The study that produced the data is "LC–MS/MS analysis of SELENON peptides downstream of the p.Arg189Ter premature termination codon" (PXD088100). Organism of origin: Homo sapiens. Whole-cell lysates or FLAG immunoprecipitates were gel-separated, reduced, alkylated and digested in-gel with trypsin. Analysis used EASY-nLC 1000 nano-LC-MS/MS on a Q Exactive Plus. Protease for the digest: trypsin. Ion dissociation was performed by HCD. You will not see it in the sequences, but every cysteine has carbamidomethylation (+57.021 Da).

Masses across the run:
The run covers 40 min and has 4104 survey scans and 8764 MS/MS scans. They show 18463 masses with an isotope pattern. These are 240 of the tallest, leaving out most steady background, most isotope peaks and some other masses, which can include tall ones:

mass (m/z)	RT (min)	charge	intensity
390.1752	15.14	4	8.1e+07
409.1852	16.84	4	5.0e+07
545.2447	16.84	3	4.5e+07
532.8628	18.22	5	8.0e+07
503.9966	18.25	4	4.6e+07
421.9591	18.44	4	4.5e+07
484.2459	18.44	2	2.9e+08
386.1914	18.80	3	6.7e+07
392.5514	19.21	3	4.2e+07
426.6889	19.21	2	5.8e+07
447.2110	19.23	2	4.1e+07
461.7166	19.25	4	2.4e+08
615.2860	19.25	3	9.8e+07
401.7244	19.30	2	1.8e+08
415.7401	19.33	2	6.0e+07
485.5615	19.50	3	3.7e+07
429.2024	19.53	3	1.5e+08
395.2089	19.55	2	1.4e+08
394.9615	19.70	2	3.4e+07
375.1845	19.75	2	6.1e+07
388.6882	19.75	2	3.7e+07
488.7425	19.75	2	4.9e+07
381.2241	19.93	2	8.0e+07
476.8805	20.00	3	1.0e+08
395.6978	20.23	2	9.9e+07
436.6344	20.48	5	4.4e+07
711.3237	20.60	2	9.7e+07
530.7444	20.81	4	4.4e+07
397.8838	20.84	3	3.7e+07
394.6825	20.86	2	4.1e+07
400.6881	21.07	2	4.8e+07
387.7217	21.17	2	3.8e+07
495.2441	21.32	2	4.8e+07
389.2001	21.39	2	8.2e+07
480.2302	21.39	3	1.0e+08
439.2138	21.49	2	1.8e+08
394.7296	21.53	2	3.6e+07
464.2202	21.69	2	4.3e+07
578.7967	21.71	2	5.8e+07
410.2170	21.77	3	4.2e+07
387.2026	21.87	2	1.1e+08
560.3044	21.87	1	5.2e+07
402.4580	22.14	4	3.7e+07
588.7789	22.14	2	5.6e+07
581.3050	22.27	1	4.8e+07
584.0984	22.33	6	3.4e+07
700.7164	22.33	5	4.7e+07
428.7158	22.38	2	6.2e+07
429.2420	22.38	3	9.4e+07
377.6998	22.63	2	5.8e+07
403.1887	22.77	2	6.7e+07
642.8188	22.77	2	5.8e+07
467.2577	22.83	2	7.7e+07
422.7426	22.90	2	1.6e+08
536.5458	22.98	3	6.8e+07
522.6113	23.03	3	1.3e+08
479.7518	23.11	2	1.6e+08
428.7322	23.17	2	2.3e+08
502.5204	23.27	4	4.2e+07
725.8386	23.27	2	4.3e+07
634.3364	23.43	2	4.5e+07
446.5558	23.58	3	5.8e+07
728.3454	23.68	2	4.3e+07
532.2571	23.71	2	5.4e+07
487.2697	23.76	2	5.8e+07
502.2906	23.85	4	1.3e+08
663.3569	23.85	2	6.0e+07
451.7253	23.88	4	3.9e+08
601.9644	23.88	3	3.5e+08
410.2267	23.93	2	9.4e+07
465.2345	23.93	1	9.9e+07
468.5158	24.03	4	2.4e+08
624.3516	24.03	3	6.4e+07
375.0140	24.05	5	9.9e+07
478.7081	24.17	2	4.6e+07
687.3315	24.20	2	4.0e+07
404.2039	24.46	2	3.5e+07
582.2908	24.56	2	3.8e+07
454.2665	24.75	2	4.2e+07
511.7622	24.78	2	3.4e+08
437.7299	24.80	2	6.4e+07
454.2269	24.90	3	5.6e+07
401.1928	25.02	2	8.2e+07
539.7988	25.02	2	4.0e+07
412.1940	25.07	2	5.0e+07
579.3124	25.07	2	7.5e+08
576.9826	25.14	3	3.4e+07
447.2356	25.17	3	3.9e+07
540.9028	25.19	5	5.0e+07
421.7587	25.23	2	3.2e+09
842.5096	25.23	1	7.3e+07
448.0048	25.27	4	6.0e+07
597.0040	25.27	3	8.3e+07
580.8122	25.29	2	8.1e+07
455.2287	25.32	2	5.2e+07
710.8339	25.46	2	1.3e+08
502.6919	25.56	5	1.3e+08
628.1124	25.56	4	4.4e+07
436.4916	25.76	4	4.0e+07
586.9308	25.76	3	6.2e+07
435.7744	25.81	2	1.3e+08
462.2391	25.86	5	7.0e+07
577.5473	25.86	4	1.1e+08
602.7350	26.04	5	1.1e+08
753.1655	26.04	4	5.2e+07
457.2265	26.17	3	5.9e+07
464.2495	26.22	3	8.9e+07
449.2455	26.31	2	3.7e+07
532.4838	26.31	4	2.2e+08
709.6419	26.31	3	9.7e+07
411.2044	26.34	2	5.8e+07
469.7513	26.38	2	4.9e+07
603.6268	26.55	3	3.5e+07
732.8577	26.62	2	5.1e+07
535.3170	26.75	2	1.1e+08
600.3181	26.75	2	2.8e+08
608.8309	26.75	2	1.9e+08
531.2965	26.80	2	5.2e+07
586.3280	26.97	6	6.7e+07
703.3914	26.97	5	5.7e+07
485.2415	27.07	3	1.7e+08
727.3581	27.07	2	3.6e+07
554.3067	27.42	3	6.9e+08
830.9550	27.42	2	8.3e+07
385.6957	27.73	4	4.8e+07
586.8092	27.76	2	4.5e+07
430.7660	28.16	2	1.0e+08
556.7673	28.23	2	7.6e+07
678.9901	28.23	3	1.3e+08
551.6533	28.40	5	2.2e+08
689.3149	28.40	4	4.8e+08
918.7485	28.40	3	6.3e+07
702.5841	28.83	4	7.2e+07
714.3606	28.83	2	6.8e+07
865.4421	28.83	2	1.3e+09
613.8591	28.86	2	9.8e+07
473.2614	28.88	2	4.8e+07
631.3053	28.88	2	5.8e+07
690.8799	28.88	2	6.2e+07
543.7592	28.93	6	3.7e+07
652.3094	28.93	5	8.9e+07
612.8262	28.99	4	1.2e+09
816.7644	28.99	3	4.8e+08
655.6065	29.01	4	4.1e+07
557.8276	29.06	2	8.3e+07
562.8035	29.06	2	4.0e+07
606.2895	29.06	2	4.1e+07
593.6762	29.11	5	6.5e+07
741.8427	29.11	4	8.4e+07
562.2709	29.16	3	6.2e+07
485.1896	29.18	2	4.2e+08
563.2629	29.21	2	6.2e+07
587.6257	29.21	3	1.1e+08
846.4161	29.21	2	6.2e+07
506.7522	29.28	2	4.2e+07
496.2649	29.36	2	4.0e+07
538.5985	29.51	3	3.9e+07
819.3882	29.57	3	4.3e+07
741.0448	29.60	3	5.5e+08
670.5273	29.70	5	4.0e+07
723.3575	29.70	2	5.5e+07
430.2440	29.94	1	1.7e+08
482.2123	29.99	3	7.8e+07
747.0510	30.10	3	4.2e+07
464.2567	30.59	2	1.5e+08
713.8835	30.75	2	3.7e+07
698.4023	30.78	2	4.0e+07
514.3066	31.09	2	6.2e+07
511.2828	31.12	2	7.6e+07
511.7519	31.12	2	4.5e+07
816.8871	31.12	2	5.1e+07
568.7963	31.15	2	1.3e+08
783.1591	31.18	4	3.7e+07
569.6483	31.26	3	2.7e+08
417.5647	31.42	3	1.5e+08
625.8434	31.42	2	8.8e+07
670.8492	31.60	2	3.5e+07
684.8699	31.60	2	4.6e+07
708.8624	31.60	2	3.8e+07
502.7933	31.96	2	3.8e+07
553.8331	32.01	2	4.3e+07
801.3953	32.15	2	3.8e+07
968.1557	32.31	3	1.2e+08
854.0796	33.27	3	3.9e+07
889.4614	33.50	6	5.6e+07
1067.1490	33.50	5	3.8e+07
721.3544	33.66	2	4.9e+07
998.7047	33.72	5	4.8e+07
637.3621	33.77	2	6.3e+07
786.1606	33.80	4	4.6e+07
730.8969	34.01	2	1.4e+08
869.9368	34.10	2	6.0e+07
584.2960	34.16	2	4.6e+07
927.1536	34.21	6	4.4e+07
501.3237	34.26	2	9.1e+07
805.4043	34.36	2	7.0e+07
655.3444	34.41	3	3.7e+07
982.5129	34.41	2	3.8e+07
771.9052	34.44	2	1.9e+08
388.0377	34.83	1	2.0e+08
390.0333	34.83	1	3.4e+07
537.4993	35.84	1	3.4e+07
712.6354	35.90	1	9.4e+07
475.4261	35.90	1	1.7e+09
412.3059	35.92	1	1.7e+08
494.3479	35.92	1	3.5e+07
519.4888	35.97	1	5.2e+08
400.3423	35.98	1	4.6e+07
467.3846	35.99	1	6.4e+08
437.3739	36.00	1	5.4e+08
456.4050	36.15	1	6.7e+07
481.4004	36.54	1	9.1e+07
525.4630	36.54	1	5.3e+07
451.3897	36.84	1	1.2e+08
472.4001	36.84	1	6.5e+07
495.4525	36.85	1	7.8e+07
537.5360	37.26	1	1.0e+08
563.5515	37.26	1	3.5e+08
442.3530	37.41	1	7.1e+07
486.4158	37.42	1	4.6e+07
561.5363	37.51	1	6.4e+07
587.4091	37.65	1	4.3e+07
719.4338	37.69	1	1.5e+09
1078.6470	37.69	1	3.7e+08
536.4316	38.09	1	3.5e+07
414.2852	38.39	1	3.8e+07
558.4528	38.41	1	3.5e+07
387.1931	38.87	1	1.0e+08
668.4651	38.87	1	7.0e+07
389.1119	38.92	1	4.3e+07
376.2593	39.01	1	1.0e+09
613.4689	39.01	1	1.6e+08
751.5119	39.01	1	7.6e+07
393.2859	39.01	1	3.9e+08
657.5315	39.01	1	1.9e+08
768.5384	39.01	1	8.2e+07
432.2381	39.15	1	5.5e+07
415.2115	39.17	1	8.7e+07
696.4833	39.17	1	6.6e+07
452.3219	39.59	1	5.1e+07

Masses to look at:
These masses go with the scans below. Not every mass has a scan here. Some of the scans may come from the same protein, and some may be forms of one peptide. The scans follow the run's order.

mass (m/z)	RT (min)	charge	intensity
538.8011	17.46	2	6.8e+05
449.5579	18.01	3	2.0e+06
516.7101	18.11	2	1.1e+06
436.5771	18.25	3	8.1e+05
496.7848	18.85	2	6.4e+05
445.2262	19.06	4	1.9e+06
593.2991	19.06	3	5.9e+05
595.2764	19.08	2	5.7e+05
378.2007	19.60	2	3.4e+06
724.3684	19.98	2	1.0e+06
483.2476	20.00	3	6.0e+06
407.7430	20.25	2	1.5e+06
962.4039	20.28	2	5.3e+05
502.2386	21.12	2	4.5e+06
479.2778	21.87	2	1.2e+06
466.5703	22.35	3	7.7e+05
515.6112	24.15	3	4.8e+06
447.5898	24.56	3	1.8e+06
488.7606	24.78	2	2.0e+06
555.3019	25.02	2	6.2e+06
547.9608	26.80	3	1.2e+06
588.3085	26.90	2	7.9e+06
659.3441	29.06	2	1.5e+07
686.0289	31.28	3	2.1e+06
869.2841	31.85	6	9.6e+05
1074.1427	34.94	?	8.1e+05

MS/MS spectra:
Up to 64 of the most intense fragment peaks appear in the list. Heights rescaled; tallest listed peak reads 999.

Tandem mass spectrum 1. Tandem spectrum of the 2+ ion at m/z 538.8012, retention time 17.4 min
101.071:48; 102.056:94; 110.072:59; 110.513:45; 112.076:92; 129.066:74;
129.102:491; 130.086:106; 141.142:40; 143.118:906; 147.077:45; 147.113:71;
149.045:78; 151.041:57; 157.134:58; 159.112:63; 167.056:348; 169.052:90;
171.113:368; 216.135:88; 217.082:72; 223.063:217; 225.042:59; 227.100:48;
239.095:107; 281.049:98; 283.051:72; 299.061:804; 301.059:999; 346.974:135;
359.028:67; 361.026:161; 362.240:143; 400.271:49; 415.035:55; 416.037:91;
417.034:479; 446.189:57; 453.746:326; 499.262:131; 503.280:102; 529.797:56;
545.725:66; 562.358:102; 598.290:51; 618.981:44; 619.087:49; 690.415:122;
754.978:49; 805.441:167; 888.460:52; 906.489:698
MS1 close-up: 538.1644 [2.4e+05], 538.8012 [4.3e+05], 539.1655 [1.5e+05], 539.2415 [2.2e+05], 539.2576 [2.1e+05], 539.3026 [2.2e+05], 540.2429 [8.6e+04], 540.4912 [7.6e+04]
Fragment assignments: 143.118 a2, 906.489 y8, 129.102 y1-H2O, 171.113 b2, 453.746 y8 2+, 805.441 y7, 362.240 y3, 690.415 y6, 130.086 y1-NH3, 562.358 y5, 503.280 y9 2+, 147.113 y1, 446.189 int TDQT, 529.797 p-H2O 2+, 101.071 immonium Q
Call: AVTDQTVSKK (confident, 99%)
From: Coilin (COIL, P38432)

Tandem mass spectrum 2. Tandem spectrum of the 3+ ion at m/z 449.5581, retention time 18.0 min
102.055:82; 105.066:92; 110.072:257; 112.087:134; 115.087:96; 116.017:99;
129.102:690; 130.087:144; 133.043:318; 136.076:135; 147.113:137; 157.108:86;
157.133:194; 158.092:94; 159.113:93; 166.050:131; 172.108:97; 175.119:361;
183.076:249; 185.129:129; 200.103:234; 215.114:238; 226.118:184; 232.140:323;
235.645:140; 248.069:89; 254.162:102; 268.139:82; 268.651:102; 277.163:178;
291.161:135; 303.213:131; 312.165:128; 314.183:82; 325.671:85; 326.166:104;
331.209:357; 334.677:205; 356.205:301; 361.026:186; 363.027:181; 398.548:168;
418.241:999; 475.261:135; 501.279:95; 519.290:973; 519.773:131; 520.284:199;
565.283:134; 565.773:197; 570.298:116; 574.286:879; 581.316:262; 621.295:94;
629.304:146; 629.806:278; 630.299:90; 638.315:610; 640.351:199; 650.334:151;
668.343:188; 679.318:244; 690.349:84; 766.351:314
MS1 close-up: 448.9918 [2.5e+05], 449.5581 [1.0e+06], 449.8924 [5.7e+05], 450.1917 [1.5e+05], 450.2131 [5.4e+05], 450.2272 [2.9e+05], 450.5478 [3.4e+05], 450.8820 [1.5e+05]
Fragment assignments: 418.241 y4, 519.290 y5, 574.286 y10 2+, 638.315 y11 2+, 175.119 y1, 331.209 y3, 232.140 y2, 133.043 immonium C(cam), 766.351 y7, 356.205 b3, 629.806 y11-NH3 2+, 581.316 b5, 183.076 b2-NH3, 679.318 y6, 215.114 y2-NH3, 200.103 b2, 334.677 b6 2+, 640.351 a6, 565.773 y10-NH3 2+, 668.343 b6, 226.118 int PQ, 650.334 b6-H2O, 629.304 y11-H2O 2+, 291.161 b5 2+, 112.087 immonium R-NH3, 565.283 y10-H2O 2+, 326.166 b6-NH3 2+, 254.162 int RP, 172.108 a2, 501.279 y5-H2O, 158.092 y1-NH3, 248.069 int SC, 157.108 y1-H2O, 325.671 b6-H2O 2+, 314.183 y3-NH3
Call: AQRPQSCTSVGR (confident, 99%)
From: G2 and S phase-expressed protein 1 (GTSE1, Q9NYZ3)

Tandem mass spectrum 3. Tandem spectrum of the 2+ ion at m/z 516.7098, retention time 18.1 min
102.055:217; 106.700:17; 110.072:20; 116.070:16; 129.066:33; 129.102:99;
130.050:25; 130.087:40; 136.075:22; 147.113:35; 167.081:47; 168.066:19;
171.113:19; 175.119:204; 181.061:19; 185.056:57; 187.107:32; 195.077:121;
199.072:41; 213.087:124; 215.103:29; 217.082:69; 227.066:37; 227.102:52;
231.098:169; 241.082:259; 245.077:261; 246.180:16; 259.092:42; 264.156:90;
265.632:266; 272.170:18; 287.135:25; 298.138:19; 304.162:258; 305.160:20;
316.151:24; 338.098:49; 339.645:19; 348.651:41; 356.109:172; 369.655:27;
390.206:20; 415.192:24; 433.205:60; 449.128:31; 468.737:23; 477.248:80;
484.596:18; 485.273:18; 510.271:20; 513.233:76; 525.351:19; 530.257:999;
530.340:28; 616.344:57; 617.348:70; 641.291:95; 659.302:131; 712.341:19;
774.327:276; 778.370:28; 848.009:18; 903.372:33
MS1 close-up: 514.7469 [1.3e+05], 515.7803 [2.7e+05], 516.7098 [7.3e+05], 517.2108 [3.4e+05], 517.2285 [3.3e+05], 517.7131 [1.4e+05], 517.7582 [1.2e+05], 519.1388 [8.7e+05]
Fragment assignments: 530.257 y4, 774.327 y6, 265.632 y4 2+, 245.077 int ED, 241.082 b2-H2O, 304.162 y2, 102.055 a1, 175.119 y1, 356.109 b3-H2O, 231.098 a2, 659.302 y5, 641.291 y5-H2O, 513.233 y4-NH3, 217.082 int ED-CO, 433.205 y3, 227.102 int EP, 259.092 b2, 227.066 int ED-H2O, 903.372 y7, 287.135 y2-NH3, 415.192 y3-H2O
Call: EEDEPEER (confident, 99%)
From: Heterogeneous nuclear ribonucleoprotein U-like protein 2 (HNRNPUL2, Q1KMD3)

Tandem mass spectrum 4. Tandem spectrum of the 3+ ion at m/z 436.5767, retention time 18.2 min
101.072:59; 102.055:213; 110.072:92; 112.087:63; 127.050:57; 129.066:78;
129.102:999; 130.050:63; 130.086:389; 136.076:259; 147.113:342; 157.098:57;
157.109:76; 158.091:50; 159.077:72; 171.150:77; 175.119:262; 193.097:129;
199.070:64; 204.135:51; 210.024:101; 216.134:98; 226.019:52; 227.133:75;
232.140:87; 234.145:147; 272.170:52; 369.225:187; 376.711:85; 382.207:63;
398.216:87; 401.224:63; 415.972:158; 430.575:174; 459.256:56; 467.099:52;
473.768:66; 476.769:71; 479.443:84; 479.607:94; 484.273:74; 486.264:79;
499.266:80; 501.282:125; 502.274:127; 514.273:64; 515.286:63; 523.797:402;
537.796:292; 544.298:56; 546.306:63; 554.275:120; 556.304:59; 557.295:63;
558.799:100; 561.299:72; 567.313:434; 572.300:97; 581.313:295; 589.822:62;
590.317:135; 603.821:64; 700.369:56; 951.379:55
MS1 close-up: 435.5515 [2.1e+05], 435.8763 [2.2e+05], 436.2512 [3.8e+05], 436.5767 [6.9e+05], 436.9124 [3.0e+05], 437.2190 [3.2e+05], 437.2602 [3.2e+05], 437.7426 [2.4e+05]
Fragment assignments: 129.102 y1-H2O, 567.313 y12-H2O 2+, 523.797 y11-H2O 2+, 130.086 y1-NH3, 147.113 y1, 581.313 b12 2+, 537.796 b11 2+, 430.575 p-H2O 3+, 234.145 y2, 502.274 b10 2+, 216.134 y2-H2O, 572.300 b12-H2O 2+, 398.216 b4, 376.711 b7 2+, 499.266 b5, 484.273 y10 2+, 473.768 b9 2+, 112.087 immonium R-NH3, 556.304 y6, 459.256 y5
Call: RSPGTPRPPGASK (confident, 99%)
From: Coiled-coil domain-containing protein 9 (CCDC9, Q9Y3X0)

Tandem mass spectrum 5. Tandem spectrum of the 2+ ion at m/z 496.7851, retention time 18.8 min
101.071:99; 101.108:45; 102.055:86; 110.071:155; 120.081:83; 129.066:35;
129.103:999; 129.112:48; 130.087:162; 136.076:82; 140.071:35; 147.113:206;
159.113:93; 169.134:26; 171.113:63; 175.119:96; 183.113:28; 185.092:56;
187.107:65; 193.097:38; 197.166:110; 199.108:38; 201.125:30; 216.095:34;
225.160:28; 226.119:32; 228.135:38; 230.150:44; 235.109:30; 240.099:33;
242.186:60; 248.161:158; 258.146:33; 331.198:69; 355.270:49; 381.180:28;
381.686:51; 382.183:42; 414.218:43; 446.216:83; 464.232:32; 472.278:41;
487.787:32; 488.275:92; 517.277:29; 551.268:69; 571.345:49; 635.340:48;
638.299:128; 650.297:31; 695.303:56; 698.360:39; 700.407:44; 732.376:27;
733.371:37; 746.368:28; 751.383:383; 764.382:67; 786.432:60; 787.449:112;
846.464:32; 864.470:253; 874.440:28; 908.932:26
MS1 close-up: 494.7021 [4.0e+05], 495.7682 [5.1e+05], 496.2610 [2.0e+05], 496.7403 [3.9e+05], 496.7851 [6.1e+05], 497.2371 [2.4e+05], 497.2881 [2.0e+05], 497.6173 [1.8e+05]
Fragment assignments: 129.103 y1-H2O, 751.383 y7, 864.470 y8, 147.113 y1, 130.087 y1-NH3, 248.161 y2, 638.299 y6, 488.275 p-NH3 2+, 102.055 immonium E, 551.268 y5, 242.186 b2, 355.270 b3, 101.108 a1, 230.150 y2-H2O, 733.371 y7-H2O, 464.232 y4, 846.464 b8, 225.160 b2-NH3
Call: KLLSSSETK (confident, 99%)
From: Metastasis-associated protein MTA1 (MTA1, Q13330)

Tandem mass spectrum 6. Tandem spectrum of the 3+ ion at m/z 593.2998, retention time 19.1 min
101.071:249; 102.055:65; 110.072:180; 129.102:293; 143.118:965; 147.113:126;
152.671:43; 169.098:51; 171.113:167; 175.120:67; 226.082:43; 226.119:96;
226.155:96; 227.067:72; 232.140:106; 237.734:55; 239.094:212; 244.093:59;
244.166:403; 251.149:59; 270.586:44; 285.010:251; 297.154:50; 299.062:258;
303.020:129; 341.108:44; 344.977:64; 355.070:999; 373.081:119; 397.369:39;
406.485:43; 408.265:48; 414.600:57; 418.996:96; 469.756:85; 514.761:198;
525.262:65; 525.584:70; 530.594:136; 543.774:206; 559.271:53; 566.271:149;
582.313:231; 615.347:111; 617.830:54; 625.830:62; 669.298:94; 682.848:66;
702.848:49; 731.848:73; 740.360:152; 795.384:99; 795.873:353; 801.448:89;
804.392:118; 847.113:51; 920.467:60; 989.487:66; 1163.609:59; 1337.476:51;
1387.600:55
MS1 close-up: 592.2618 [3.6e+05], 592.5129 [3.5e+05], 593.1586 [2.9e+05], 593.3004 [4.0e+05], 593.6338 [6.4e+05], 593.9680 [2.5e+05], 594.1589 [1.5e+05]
Fragment assignments: 143.118 a2, 244.166 y2, 795.873 y14-NH3 2+, 129.102 y1-H2O, 101.071 immonium Q, 582.313 y10 2+, 110.072 immonium H, 171.113 b2, 740.360 y13 2+, 147.113 y1, 804.392 y14 2+, 615.347 y5, 795.384 y14-H2O 2+, 226.155 y2-H2O, 801.448 y7, 469.756 y8 2+, 731.848 y13-NH3 2+, 682.848 y12 2+, 102.055 immonium E, 625.830 y11 2+, 1163.609 y10
Call: GIQDNSPQHSVENKPK (confident, 99%)
From: Coiled-coil domain-containing protein 138 (CCDC138, Q96M89)

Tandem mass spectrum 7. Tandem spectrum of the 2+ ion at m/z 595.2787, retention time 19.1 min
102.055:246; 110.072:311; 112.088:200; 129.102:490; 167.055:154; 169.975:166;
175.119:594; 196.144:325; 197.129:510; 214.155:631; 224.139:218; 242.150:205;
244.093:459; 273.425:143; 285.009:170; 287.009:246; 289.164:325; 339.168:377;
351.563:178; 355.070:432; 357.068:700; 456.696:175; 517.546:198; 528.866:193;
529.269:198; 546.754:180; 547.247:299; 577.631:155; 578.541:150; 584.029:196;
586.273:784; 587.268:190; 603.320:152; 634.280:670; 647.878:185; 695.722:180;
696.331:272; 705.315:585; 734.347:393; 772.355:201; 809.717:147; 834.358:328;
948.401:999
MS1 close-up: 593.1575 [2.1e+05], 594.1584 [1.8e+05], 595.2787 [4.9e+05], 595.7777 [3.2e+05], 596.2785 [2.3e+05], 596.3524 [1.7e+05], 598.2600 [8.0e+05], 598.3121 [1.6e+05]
Fragment assignments: 948.401 y8, 586.273 p-H2O 2+, 634.280 y5, 214.155 a2, 175.119 y1, 705.315 y6, 244.093 int NE, 339.168 b3-NH3, 834.358 y7, 289.164 y2, 547.247 y4, 102.055 immonium E, 224.139 b2-H2O, 242.150 b2, 112.088 immonium R-NH3
Call: QLNEASEENR (confident, 99%)
From: Coiled-coil domain-containing protein 138 (CCDC138, Q96M89)

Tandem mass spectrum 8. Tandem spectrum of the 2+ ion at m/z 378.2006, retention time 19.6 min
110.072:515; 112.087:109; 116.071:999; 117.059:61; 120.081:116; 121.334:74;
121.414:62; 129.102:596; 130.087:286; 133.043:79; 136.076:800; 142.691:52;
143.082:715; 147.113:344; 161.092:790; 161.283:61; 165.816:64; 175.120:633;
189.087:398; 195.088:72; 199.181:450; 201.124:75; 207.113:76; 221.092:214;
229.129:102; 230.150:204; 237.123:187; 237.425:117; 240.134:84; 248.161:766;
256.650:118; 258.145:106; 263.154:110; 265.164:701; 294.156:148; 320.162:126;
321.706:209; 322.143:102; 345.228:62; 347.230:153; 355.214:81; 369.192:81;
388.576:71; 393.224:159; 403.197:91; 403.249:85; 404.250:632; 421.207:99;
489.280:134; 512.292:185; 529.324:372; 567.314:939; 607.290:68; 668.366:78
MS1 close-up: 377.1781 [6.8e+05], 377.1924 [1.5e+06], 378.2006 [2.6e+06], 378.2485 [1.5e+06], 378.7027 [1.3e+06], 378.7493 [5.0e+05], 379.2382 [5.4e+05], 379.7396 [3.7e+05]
Fragment assignments: 567.314 y5, 136.076 immonium Y, 161.092 a2, 248.161 y2, 404.250 y4, 129.102 y1-H2O, 189.087 b2, 147.113 y1, 130.087 y1-NH3, 230.150 y2-H2O, 347.230 y3, 320.162 int YGV, 258.145 int GVT, 421.207 int TYGV, 240.134 int GVT-H2O, 369.192 p-H2O 2+, 668.366 y6
Call: STYGVTK (confident, 99%)
From: Heterogeneous nuclear ribonucleoprotein U-like protein 2 (HNRNPUL2, Q1KMD3)

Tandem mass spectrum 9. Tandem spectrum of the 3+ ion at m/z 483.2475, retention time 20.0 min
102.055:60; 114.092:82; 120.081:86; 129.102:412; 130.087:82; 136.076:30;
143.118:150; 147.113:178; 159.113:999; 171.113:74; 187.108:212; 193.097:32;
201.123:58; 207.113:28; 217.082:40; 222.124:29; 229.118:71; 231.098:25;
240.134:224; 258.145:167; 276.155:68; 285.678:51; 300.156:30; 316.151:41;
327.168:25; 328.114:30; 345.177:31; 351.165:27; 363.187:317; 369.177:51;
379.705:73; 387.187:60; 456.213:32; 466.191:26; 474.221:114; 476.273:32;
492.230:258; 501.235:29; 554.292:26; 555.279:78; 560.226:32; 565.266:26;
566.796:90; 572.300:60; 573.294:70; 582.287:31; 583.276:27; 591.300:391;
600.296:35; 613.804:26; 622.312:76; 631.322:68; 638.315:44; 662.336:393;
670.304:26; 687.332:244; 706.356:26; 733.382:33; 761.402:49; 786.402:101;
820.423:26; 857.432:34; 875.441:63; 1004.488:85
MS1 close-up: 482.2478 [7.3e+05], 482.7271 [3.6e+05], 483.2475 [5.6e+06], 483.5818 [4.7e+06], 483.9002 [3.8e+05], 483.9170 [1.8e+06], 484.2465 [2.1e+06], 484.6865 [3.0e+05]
Fragment assignments: 159.113 a2, 129.102 y1-H2O, 662.336 y6, 591.300 y5, 363.187 y3, 492.230 y4, 687.332 b6, 187.108 b2, 147.113 y1, 258.145 y2-H2O, 143.118 int VA-CO, 474.221 y4-H2O, 786.402 b7, 566.796 y10 2+, 1004.488 y9, 130.087 y1-NH3, 555.279 b5-H2O, 622.312 y11-H2O 2+, 171.113 int VA, 229.118 int VE, 573.294 b5, 276.155 y2, 631.322 y11 2+, 875.441 y8, 102.055 immonium E, 387.187 int EKE, 201.123 int VE-CO, 369.177 int EKE-H2O, 761.402 y7, 316.151 b3, 217.082 int ES, 857.432 b8, 345.177 y3-H2O, 300.156 int AVE, 670.304 b6-NH3
Call: SVEKENVAVESEK (confident, 99%)
From: Coiled-coil domain-containing protein 9 (CCDC9, Q9Y3X0)

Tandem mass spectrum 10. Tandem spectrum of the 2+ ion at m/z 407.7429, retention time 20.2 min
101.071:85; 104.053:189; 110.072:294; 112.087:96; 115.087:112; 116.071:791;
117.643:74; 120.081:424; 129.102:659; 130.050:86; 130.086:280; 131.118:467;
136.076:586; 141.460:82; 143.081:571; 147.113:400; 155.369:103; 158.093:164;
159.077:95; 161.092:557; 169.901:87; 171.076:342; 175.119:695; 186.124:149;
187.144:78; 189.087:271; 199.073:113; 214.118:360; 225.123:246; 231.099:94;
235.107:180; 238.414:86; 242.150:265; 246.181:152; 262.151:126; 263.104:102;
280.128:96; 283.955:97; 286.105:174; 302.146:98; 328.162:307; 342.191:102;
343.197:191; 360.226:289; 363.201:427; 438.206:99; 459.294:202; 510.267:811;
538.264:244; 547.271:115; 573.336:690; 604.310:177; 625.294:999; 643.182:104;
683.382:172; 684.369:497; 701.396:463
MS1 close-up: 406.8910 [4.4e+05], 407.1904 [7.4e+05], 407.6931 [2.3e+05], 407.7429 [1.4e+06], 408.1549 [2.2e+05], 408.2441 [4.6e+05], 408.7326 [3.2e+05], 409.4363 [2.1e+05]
Fragment assignments: 573.336 y5, 129.102 y1-H2O, 684.369 y6-NH3, 701.396 y6, 147.113 y1, 328.162 int NVN, 360.226 y3, 130.086 y1-NH3, 242.150 b2, 225.123 b2-NH3, 459.294 y4, 343.197 y3-NH3, 246.181 y2, 101.071 immonium Q
Call: IQNVNVK (confident, 99%)
From: Protein ELYS (AHCTF1, Q8WYP5)

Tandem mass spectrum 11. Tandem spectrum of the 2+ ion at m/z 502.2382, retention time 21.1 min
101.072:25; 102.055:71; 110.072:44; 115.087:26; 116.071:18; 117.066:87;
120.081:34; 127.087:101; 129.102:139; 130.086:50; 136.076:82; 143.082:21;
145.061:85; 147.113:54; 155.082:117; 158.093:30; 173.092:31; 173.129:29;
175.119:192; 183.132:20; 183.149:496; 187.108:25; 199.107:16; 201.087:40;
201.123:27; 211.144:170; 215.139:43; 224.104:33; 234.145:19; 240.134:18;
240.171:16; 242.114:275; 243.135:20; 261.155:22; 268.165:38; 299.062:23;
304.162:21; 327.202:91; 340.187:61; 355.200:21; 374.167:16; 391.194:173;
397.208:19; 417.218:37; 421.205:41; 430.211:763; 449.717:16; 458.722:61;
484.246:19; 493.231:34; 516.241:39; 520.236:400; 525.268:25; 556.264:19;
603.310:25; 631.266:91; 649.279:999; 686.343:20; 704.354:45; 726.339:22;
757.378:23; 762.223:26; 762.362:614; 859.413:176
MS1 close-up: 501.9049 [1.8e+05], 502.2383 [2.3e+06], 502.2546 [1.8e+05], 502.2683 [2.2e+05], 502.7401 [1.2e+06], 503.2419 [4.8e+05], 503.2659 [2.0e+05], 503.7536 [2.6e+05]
Fragment assignments: 649.279 y5, 430.211 y7 2+, 762.362 y6, 183.149 int PL-CO, 520.236 y4, 242.114 b3, 175.119 y1, 859.413 y7, 391.194 y3, 211.144 int PL, 155.082 int GP, 127.087 int GP-CO, 631.266 y5-H2O, 327.202 a4, 117.066 a2, 145.061 b2, 102.055 immonium E, 340.187 int PLE, 458.722 y8 2+, 215.139 int LE-CO, 421.205 y7-H2O 2+, 268.165 int GPL, 493.231 p-H2O 2+, 224.104 b3-H2O, 158.093 y1-NH3, 304.162 y2, 355.200 b4, 243.135 int LE, 484.246 b5, 397.208 int GPLE, 556.264 int PLEES, 374.167 y3-NH3, 449.717 y8-H2O 2+
Call: SGPLEESER (confident, 99%)
From: Coiled-coil domain-containing protein 9 (CCDC9, Q9Y3X0)

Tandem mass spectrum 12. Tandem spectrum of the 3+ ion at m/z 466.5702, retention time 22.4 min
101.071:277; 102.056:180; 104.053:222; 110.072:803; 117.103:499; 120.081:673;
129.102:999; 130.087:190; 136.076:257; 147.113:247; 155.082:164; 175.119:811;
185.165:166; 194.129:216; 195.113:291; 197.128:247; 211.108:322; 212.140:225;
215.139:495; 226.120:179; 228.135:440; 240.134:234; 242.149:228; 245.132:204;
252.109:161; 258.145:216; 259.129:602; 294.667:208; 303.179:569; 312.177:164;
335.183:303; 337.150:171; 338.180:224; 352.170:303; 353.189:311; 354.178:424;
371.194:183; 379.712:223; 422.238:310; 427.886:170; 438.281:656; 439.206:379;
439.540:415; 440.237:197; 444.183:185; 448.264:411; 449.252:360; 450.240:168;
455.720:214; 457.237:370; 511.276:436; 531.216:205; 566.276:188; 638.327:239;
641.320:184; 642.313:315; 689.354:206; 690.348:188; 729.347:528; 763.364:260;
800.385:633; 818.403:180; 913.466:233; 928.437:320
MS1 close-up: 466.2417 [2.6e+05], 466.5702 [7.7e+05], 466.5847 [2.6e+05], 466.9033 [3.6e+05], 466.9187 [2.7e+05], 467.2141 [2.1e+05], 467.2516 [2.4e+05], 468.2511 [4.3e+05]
Fragment assignments: 175.119 y1, 110.072 immonium H, 800.385 y7, 729.347 y6, 228.135 b2, 511.276 y4, 211.108 b2-NH3, 928.437 y8, 642.313 y5, 101.071 immonium Q, 104.053 immonium M, 455.720 y8-H2O 2+, 440.237 y3, 371.194 int QEL, 102.056 immonium E, 312.177 y2
Call: VQELQASMAQHR (confident, 99%)
From: Pleckstrin homology-like domain family B member 3 (PHLDB3, Q6NSJ2)

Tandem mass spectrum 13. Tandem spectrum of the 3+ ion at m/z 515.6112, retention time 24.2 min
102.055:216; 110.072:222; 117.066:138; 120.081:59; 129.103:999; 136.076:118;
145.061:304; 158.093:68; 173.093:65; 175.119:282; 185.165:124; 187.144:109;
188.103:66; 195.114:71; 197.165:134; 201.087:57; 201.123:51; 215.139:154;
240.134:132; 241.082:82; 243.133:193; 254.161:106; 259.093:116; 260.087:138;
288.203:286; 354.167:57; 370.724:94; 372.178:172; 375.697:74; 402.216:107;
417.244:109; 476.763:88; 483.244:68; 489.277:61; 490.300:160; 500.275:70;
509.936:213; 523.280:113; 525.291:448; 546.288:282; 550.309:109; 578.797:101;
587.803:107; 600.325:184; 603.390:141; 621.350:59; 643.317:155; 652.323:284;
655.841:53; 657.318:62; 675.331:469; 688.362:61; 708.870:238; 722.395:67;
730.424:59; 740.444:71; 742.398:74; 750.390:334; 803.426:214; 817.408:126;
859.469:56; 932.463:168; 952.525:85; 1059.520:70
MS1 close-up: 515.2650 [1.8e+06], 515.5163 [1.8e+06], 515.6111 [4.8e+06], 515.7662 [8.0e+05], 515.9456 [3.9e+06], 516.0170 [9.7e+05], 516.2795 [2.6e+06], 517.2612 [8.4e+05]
Fragment assignments: 675.331 y5, 288.203 y2, 652.323 y10 2+, 175.119 y1, 546.288 y4, 708.870 y11 2+, 102.055 immonium E, 803.426 y6, 509.936 p-NH3 3+, 372.178 int LEE, 932.463 y7, 643.317 y10-H2O 2+, 523.280 y8 2+, 417.244 y3, 402.216 y6 2+, 587.803 y9 2+, 578.797 y9-H2O 2+, 742.398 b6, 500.275 b4, 483.244 b4-NH3, 158.093 y1-NH3, 657.318 y5-H2O, 354.167 int LEE-H2O
Call: KLEELEKEEELR (confident, 99%)
From: GTP-binding protein 4 (GTPBP4, Q9BZE4)

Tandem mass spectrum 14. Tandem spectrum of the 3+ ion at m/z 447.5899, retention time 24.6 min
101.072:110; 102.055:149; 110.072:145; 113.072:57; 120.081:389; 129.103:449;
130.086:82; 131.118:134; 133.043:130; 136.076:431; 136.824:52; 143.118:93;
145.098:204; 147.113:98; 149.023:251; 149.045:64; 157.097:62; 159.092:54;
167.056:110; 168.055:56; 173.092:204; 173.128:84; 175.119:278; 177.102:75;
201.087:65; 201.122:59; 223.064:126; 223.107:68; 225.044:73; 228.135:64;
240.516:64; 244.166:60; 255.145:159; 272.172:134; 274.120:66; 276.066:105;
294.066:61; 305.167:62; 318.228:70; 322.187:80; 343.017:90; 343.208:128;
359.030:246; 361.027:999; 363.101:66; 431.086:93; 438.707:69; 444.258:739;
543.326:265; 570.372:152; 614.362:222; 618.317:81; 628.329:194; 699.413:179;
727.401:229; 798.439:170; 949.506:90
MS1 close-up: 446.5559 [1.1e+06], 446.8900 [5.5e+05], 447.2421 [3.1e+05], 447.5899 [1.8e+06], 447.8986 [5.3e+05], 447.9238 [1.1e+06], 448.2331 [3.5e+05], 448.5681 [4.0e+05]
Fragment assignments: 444.258 y4, 175.119 y1, 543.326 y5, 727.401 b7, 614.362 y6, 628.329 b6, 798.439 b8, 255.145 y2-NH3, 102.055 immonium E, 272.172 y2, 343.208 y3, 228.135 int GVA
Call: KAELEGVAVTAPR (confident, 99%)
From: Coiled-coil domain-containing protein 9 (CCDC9, Q9Y3X0)

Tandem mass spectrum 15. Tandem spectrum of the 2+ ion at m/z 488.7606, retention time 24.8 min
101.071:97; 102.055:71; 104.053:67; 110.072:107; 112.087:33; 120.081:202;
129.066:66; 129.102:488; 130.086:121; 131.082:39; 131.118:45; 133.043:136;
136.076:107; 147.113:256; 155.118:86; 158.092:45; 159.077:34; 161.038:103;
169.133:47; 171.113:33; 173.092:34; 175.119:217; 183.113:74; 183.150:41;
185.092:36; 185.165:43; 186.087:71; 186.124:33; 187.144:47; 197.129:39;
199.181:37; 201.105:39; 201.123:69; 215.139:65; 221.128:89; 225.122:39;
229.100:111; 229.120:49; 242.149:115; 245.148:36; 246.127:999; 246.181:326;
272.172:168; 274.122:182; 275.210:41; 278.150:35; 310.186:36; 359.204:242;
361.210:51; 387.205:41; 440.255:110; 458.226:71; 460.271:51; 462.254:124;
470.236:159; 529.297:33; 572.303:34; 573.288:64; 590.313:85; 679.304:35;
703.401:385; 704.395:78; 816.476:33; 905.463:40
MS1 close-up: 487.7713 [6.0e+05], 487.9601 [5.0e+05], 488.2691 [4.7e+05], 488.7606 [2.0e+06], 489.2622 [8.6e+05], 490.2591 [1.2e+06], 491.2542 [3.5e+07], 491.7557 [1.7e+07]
Fragment assignments: 246.127 a2, 129.102 y1-H2O, 703.401 y6, 246.181 y2, 147.113 y1, 274.122 b2, 133.043 a1, 462.254 y4, 130.086 y1-NH3, 242.149 int LQ, 101.071 immonium Q, 590.313 y5, 458.226 int LQTD, 573.288 y5-NH3, 361.210 y3, 387.205 b3, 572.303 y5-H2O, 816.476 y7
Call: CILQTDVK (confident, 99%)
From: Nuclear speckle splicing regulatory protein 1 (NSRP1, Q9H0G5)

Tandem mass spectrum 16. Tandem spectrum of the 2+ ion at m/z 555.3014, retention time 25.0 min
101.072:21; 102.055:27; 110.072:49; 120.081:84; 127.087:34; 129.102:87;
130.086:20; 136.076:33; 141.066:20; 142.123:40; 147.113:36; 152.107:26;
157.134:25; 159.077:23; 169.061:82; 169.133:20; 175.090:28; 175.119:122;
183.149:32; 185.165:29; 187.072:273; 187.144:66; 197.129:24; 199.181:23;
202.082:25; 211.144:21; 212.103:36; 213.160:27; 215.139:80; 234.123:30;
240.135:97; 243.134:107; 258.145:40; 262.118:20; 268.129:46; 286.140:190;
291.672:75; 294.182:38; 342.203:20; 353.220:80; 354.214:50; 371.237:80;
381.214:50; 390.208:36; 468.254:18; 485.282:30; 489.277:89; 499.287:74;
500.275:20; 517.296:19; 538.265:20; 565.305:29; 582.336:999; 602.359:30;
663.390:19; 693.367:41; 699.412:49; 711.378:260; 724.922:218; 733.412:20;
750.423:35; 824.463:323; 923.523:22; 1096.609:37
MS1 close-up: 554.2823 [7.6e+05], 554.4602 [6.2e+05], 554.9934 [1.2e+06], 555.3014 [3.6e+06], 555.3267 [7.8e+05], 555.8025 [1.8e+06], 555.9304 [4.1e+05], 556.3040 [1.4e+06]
Fragment assignments: 582.336 y5, 824.463 y7, 187.072 b2, 711.378 y6, 286.140 b3, 175.119 y1, 243.134 int LE, 169.061 b2-H2O, 215.139 int LE-CO, 371.237 y3, 291.672 y5 2+, 354.214 y3-NH3, 381.214 b4-H2O, 268.129 b3-H2O, 693.367 y6-H2O, 258.145 a3, 212.103 int PN, 485.282 y4, 565.305 y5-NH3, 185.165 int VL-CO, 213.160 int VL, 102.055 a1, 197.129 int PV, 159.077 a2, 923.523 y8, 342.203 int VLE, 169.133 int PV-CO, 468.254 y4-NH3
Call: EGVLEPNPVR (confident, 99%)
From: Coiled-coil domain-containing protein 9 (CCDC9, Q9Y3X0)

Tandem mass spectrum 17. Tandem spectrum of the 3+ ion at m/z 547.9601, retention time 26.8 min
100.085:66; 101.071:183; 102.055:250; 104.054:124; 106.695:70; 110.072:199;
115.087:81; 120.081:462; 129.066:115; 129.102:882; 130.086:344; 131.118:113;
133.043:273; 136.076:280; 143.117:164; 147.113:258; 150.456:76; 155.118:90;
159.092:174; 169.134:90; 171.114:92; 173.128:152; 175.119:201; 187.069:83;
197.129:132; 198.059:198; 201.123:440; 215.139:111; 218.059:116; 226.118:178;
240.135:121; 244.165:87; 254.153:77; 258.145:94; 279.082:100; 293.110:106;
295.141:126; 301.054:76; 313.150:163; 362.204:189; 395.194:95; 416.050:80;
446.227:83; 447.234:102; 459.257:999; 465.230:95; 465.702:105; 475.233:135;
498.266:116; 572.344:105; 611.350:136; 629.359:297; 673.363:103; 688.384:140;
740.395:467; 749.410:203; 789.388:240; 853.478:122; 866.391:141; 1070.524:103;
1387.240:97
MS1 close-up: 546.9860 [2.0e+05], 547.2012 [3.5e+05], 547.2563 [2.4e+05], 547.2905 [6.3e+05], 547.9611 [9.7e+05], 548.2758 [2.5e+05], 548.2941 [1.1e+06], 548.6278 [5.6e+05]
Fragment assignments: 459.257 y4, 129.102 y1-H2O, 740.395 b8, 120.081 b3-H2O 2+, 130.086 y1-NH3, 629.359 y6, 133.043 immonium C(cam), 147.113 y1, 102.055 immonium E, 789.388 y7, 362.204 y3, 101.071 immonium Q, 226.118 int AGP, 313.150 int PSQ, 611.350 b7, 295.141 int PSQ-H2O, 853.478 b9, 240.135 b3-NH3, 498.266 b6, 572.344 y5, 1070.524 b11, 395.194 y7 2+, 258.145 y2-NH3
Call: KAGPGSLELCGLPSQK (confident, 99%)
From: Ribosomal RNA processing protein 1 homolog B (RRP1B, Q14684)

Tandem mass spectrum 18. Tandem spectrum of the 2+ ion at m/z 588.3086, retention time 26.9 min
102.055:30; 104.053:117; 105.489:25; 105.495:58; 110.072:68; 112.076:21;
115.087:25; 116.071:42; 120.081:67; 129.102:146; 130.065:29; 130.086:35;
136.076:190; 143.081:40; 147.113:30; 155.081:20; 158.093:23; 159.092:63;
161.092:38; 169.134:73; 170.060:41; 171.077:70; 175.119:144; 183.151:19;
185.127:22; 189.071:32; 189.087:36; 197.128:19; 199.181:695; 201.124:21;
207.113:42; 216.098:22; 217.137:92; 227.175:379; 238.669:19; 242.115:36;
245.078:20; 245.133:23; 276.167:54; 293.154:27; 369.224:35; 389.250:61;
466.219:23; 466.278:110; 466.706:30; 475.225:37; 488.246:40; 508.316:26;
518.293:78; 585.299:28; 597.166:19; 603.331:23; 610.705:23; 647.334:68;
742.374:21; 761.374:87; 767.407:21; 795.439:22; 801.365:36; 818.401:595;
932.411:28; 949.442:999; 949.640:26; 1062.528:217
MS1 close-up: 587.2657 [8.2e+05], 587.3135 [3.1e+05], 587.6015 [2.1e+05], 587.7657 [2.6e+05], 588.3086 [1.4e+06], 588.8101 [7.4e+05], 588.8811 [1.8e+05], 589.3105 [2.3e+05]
Fragment assignments: 949.442 y8, 199.181 a2, 818.401 y7, 227.175 b2, 1062.528 y9, 175.119 y1, 104.053 immonium M, 217.137 int LM-CO, 761.374 y6, 518.293 y4, 647.334 y5, 389.250 y3, 276.167 y2, 475.225 y8 2+, 189.071 int MG, 102.055 immonium E, 466.706 y8-NH3 2+, 932.411 y8-NH3, 158.093 y1-NH3, 466.219 y8-H2O 2+, 245.133 int LM
Call: ILMGNEELTR (confident, 99%)
From: THO complex subunit 1 (THOC1, Q96FV9)

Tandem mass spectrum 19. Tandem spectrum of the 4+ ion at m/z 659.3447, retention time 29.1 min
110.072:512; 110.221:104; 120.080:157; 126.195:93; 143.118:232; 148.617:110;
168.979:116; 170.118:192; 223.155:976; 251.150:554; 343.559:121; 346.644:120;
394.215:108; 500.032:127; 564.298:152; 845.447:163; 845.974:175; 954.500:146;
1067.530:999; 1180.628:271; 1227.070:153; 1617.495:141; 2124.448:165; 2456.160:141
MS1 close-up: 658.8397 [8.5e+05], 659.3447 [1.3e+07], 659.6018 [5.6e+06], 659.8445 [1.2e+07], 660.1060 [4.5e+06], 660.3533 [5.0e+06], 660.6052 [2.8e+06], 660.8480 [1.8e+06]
Fragment assignments: nothing assigned
Call: no peptide assigned

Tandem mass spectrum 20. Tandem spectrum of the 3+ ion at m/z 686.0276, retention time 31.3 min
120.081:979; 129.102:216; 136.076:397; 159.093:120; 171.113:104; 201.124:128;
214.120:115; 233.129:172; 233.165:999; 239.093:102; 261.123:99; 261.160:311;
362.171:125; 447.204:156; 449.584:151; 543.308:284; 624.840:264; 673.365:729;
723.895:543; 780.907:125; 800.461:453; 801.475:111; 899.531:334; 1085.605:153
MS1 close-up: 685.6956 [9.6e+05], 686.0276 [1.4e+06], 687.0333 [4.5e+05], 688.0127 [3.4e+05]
Fragment assignments: nothing assigned
Call: unidentified

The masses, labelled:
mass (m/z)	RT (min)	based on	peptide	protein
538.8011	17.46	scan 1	AVTDQTVSKK	COIL
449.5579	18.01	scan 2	AQRPQSCTSVGR	GTSE1
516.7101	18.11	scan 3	EEDEPEER	HNRNPUL2
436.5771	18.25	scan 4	RSPGTPRPPGASK	CCDC9
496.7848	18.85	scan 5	KLLSSSETK	MTA1
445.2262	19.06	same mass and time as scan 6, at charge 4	GIQDNSPQHSVENKPK	CCDC138
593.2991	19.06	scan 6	GIQDNSPQHSVENKPK	CCDC138
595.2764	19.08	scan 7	QLNEASEENR	CCDC138
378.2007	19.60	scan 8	STYGVTK	HNRNPUL2
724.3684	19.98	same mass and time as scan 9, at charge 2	SVEKENVAVESEK	CCDC9
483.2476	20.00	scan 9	SVEKENVAVESEK	CCDC9
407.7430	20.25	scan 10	IQNVNVK	AHCTF1
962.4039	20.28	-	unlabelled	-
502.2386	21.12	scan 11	SGPLEESER	CCDC9
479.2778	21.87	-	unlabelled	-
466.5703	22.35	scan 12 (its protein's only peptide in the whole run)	VQELQASMAQHR	PHLDB3 (rests on one peptide)
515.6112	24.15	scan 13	KLEELEKEEELR	GTPBP4
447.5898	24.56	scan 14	KAELEGVAVTAPR	CCDC9
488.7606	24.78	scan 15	CILQTDVK	NSRP1
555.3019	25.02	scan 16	EGVLEPNPVR	CCDC9
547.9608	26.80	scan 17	KAGPGSLELCGLPSQK	RRP1B
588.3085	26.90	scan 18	ILMGNEELTR	THOC1
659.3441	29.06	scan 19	unlabelled	-
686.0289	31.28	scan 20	unlabelled	-
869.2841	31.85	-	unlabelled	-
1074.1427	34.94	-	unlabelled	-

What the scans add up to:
- Scans 3 and 8: 2 peptides of Heterogeneous nuclear ribonucleoprotein U-like protein 2 (HNRNPUL2, Q1KMD3). These scans cover residues 153-160 and 283-289 of its 747 residues.
- Scans 4, 9, 11, 14 and 16: 5 peptides of Coiled-coil domain-containing protein 9 (CCDC9, Q9Y3X0). These scans cover residues 44-56, 60-72, 79-91, 183-192 and 202-210 of its 531 residues.
- Scans 6 and 7: 2 peptides of Coiled-coil domain-containing protein 138 (CCDC138, Q96M89). These scans cover residues 285-294 and 464-479 of its 665 residues.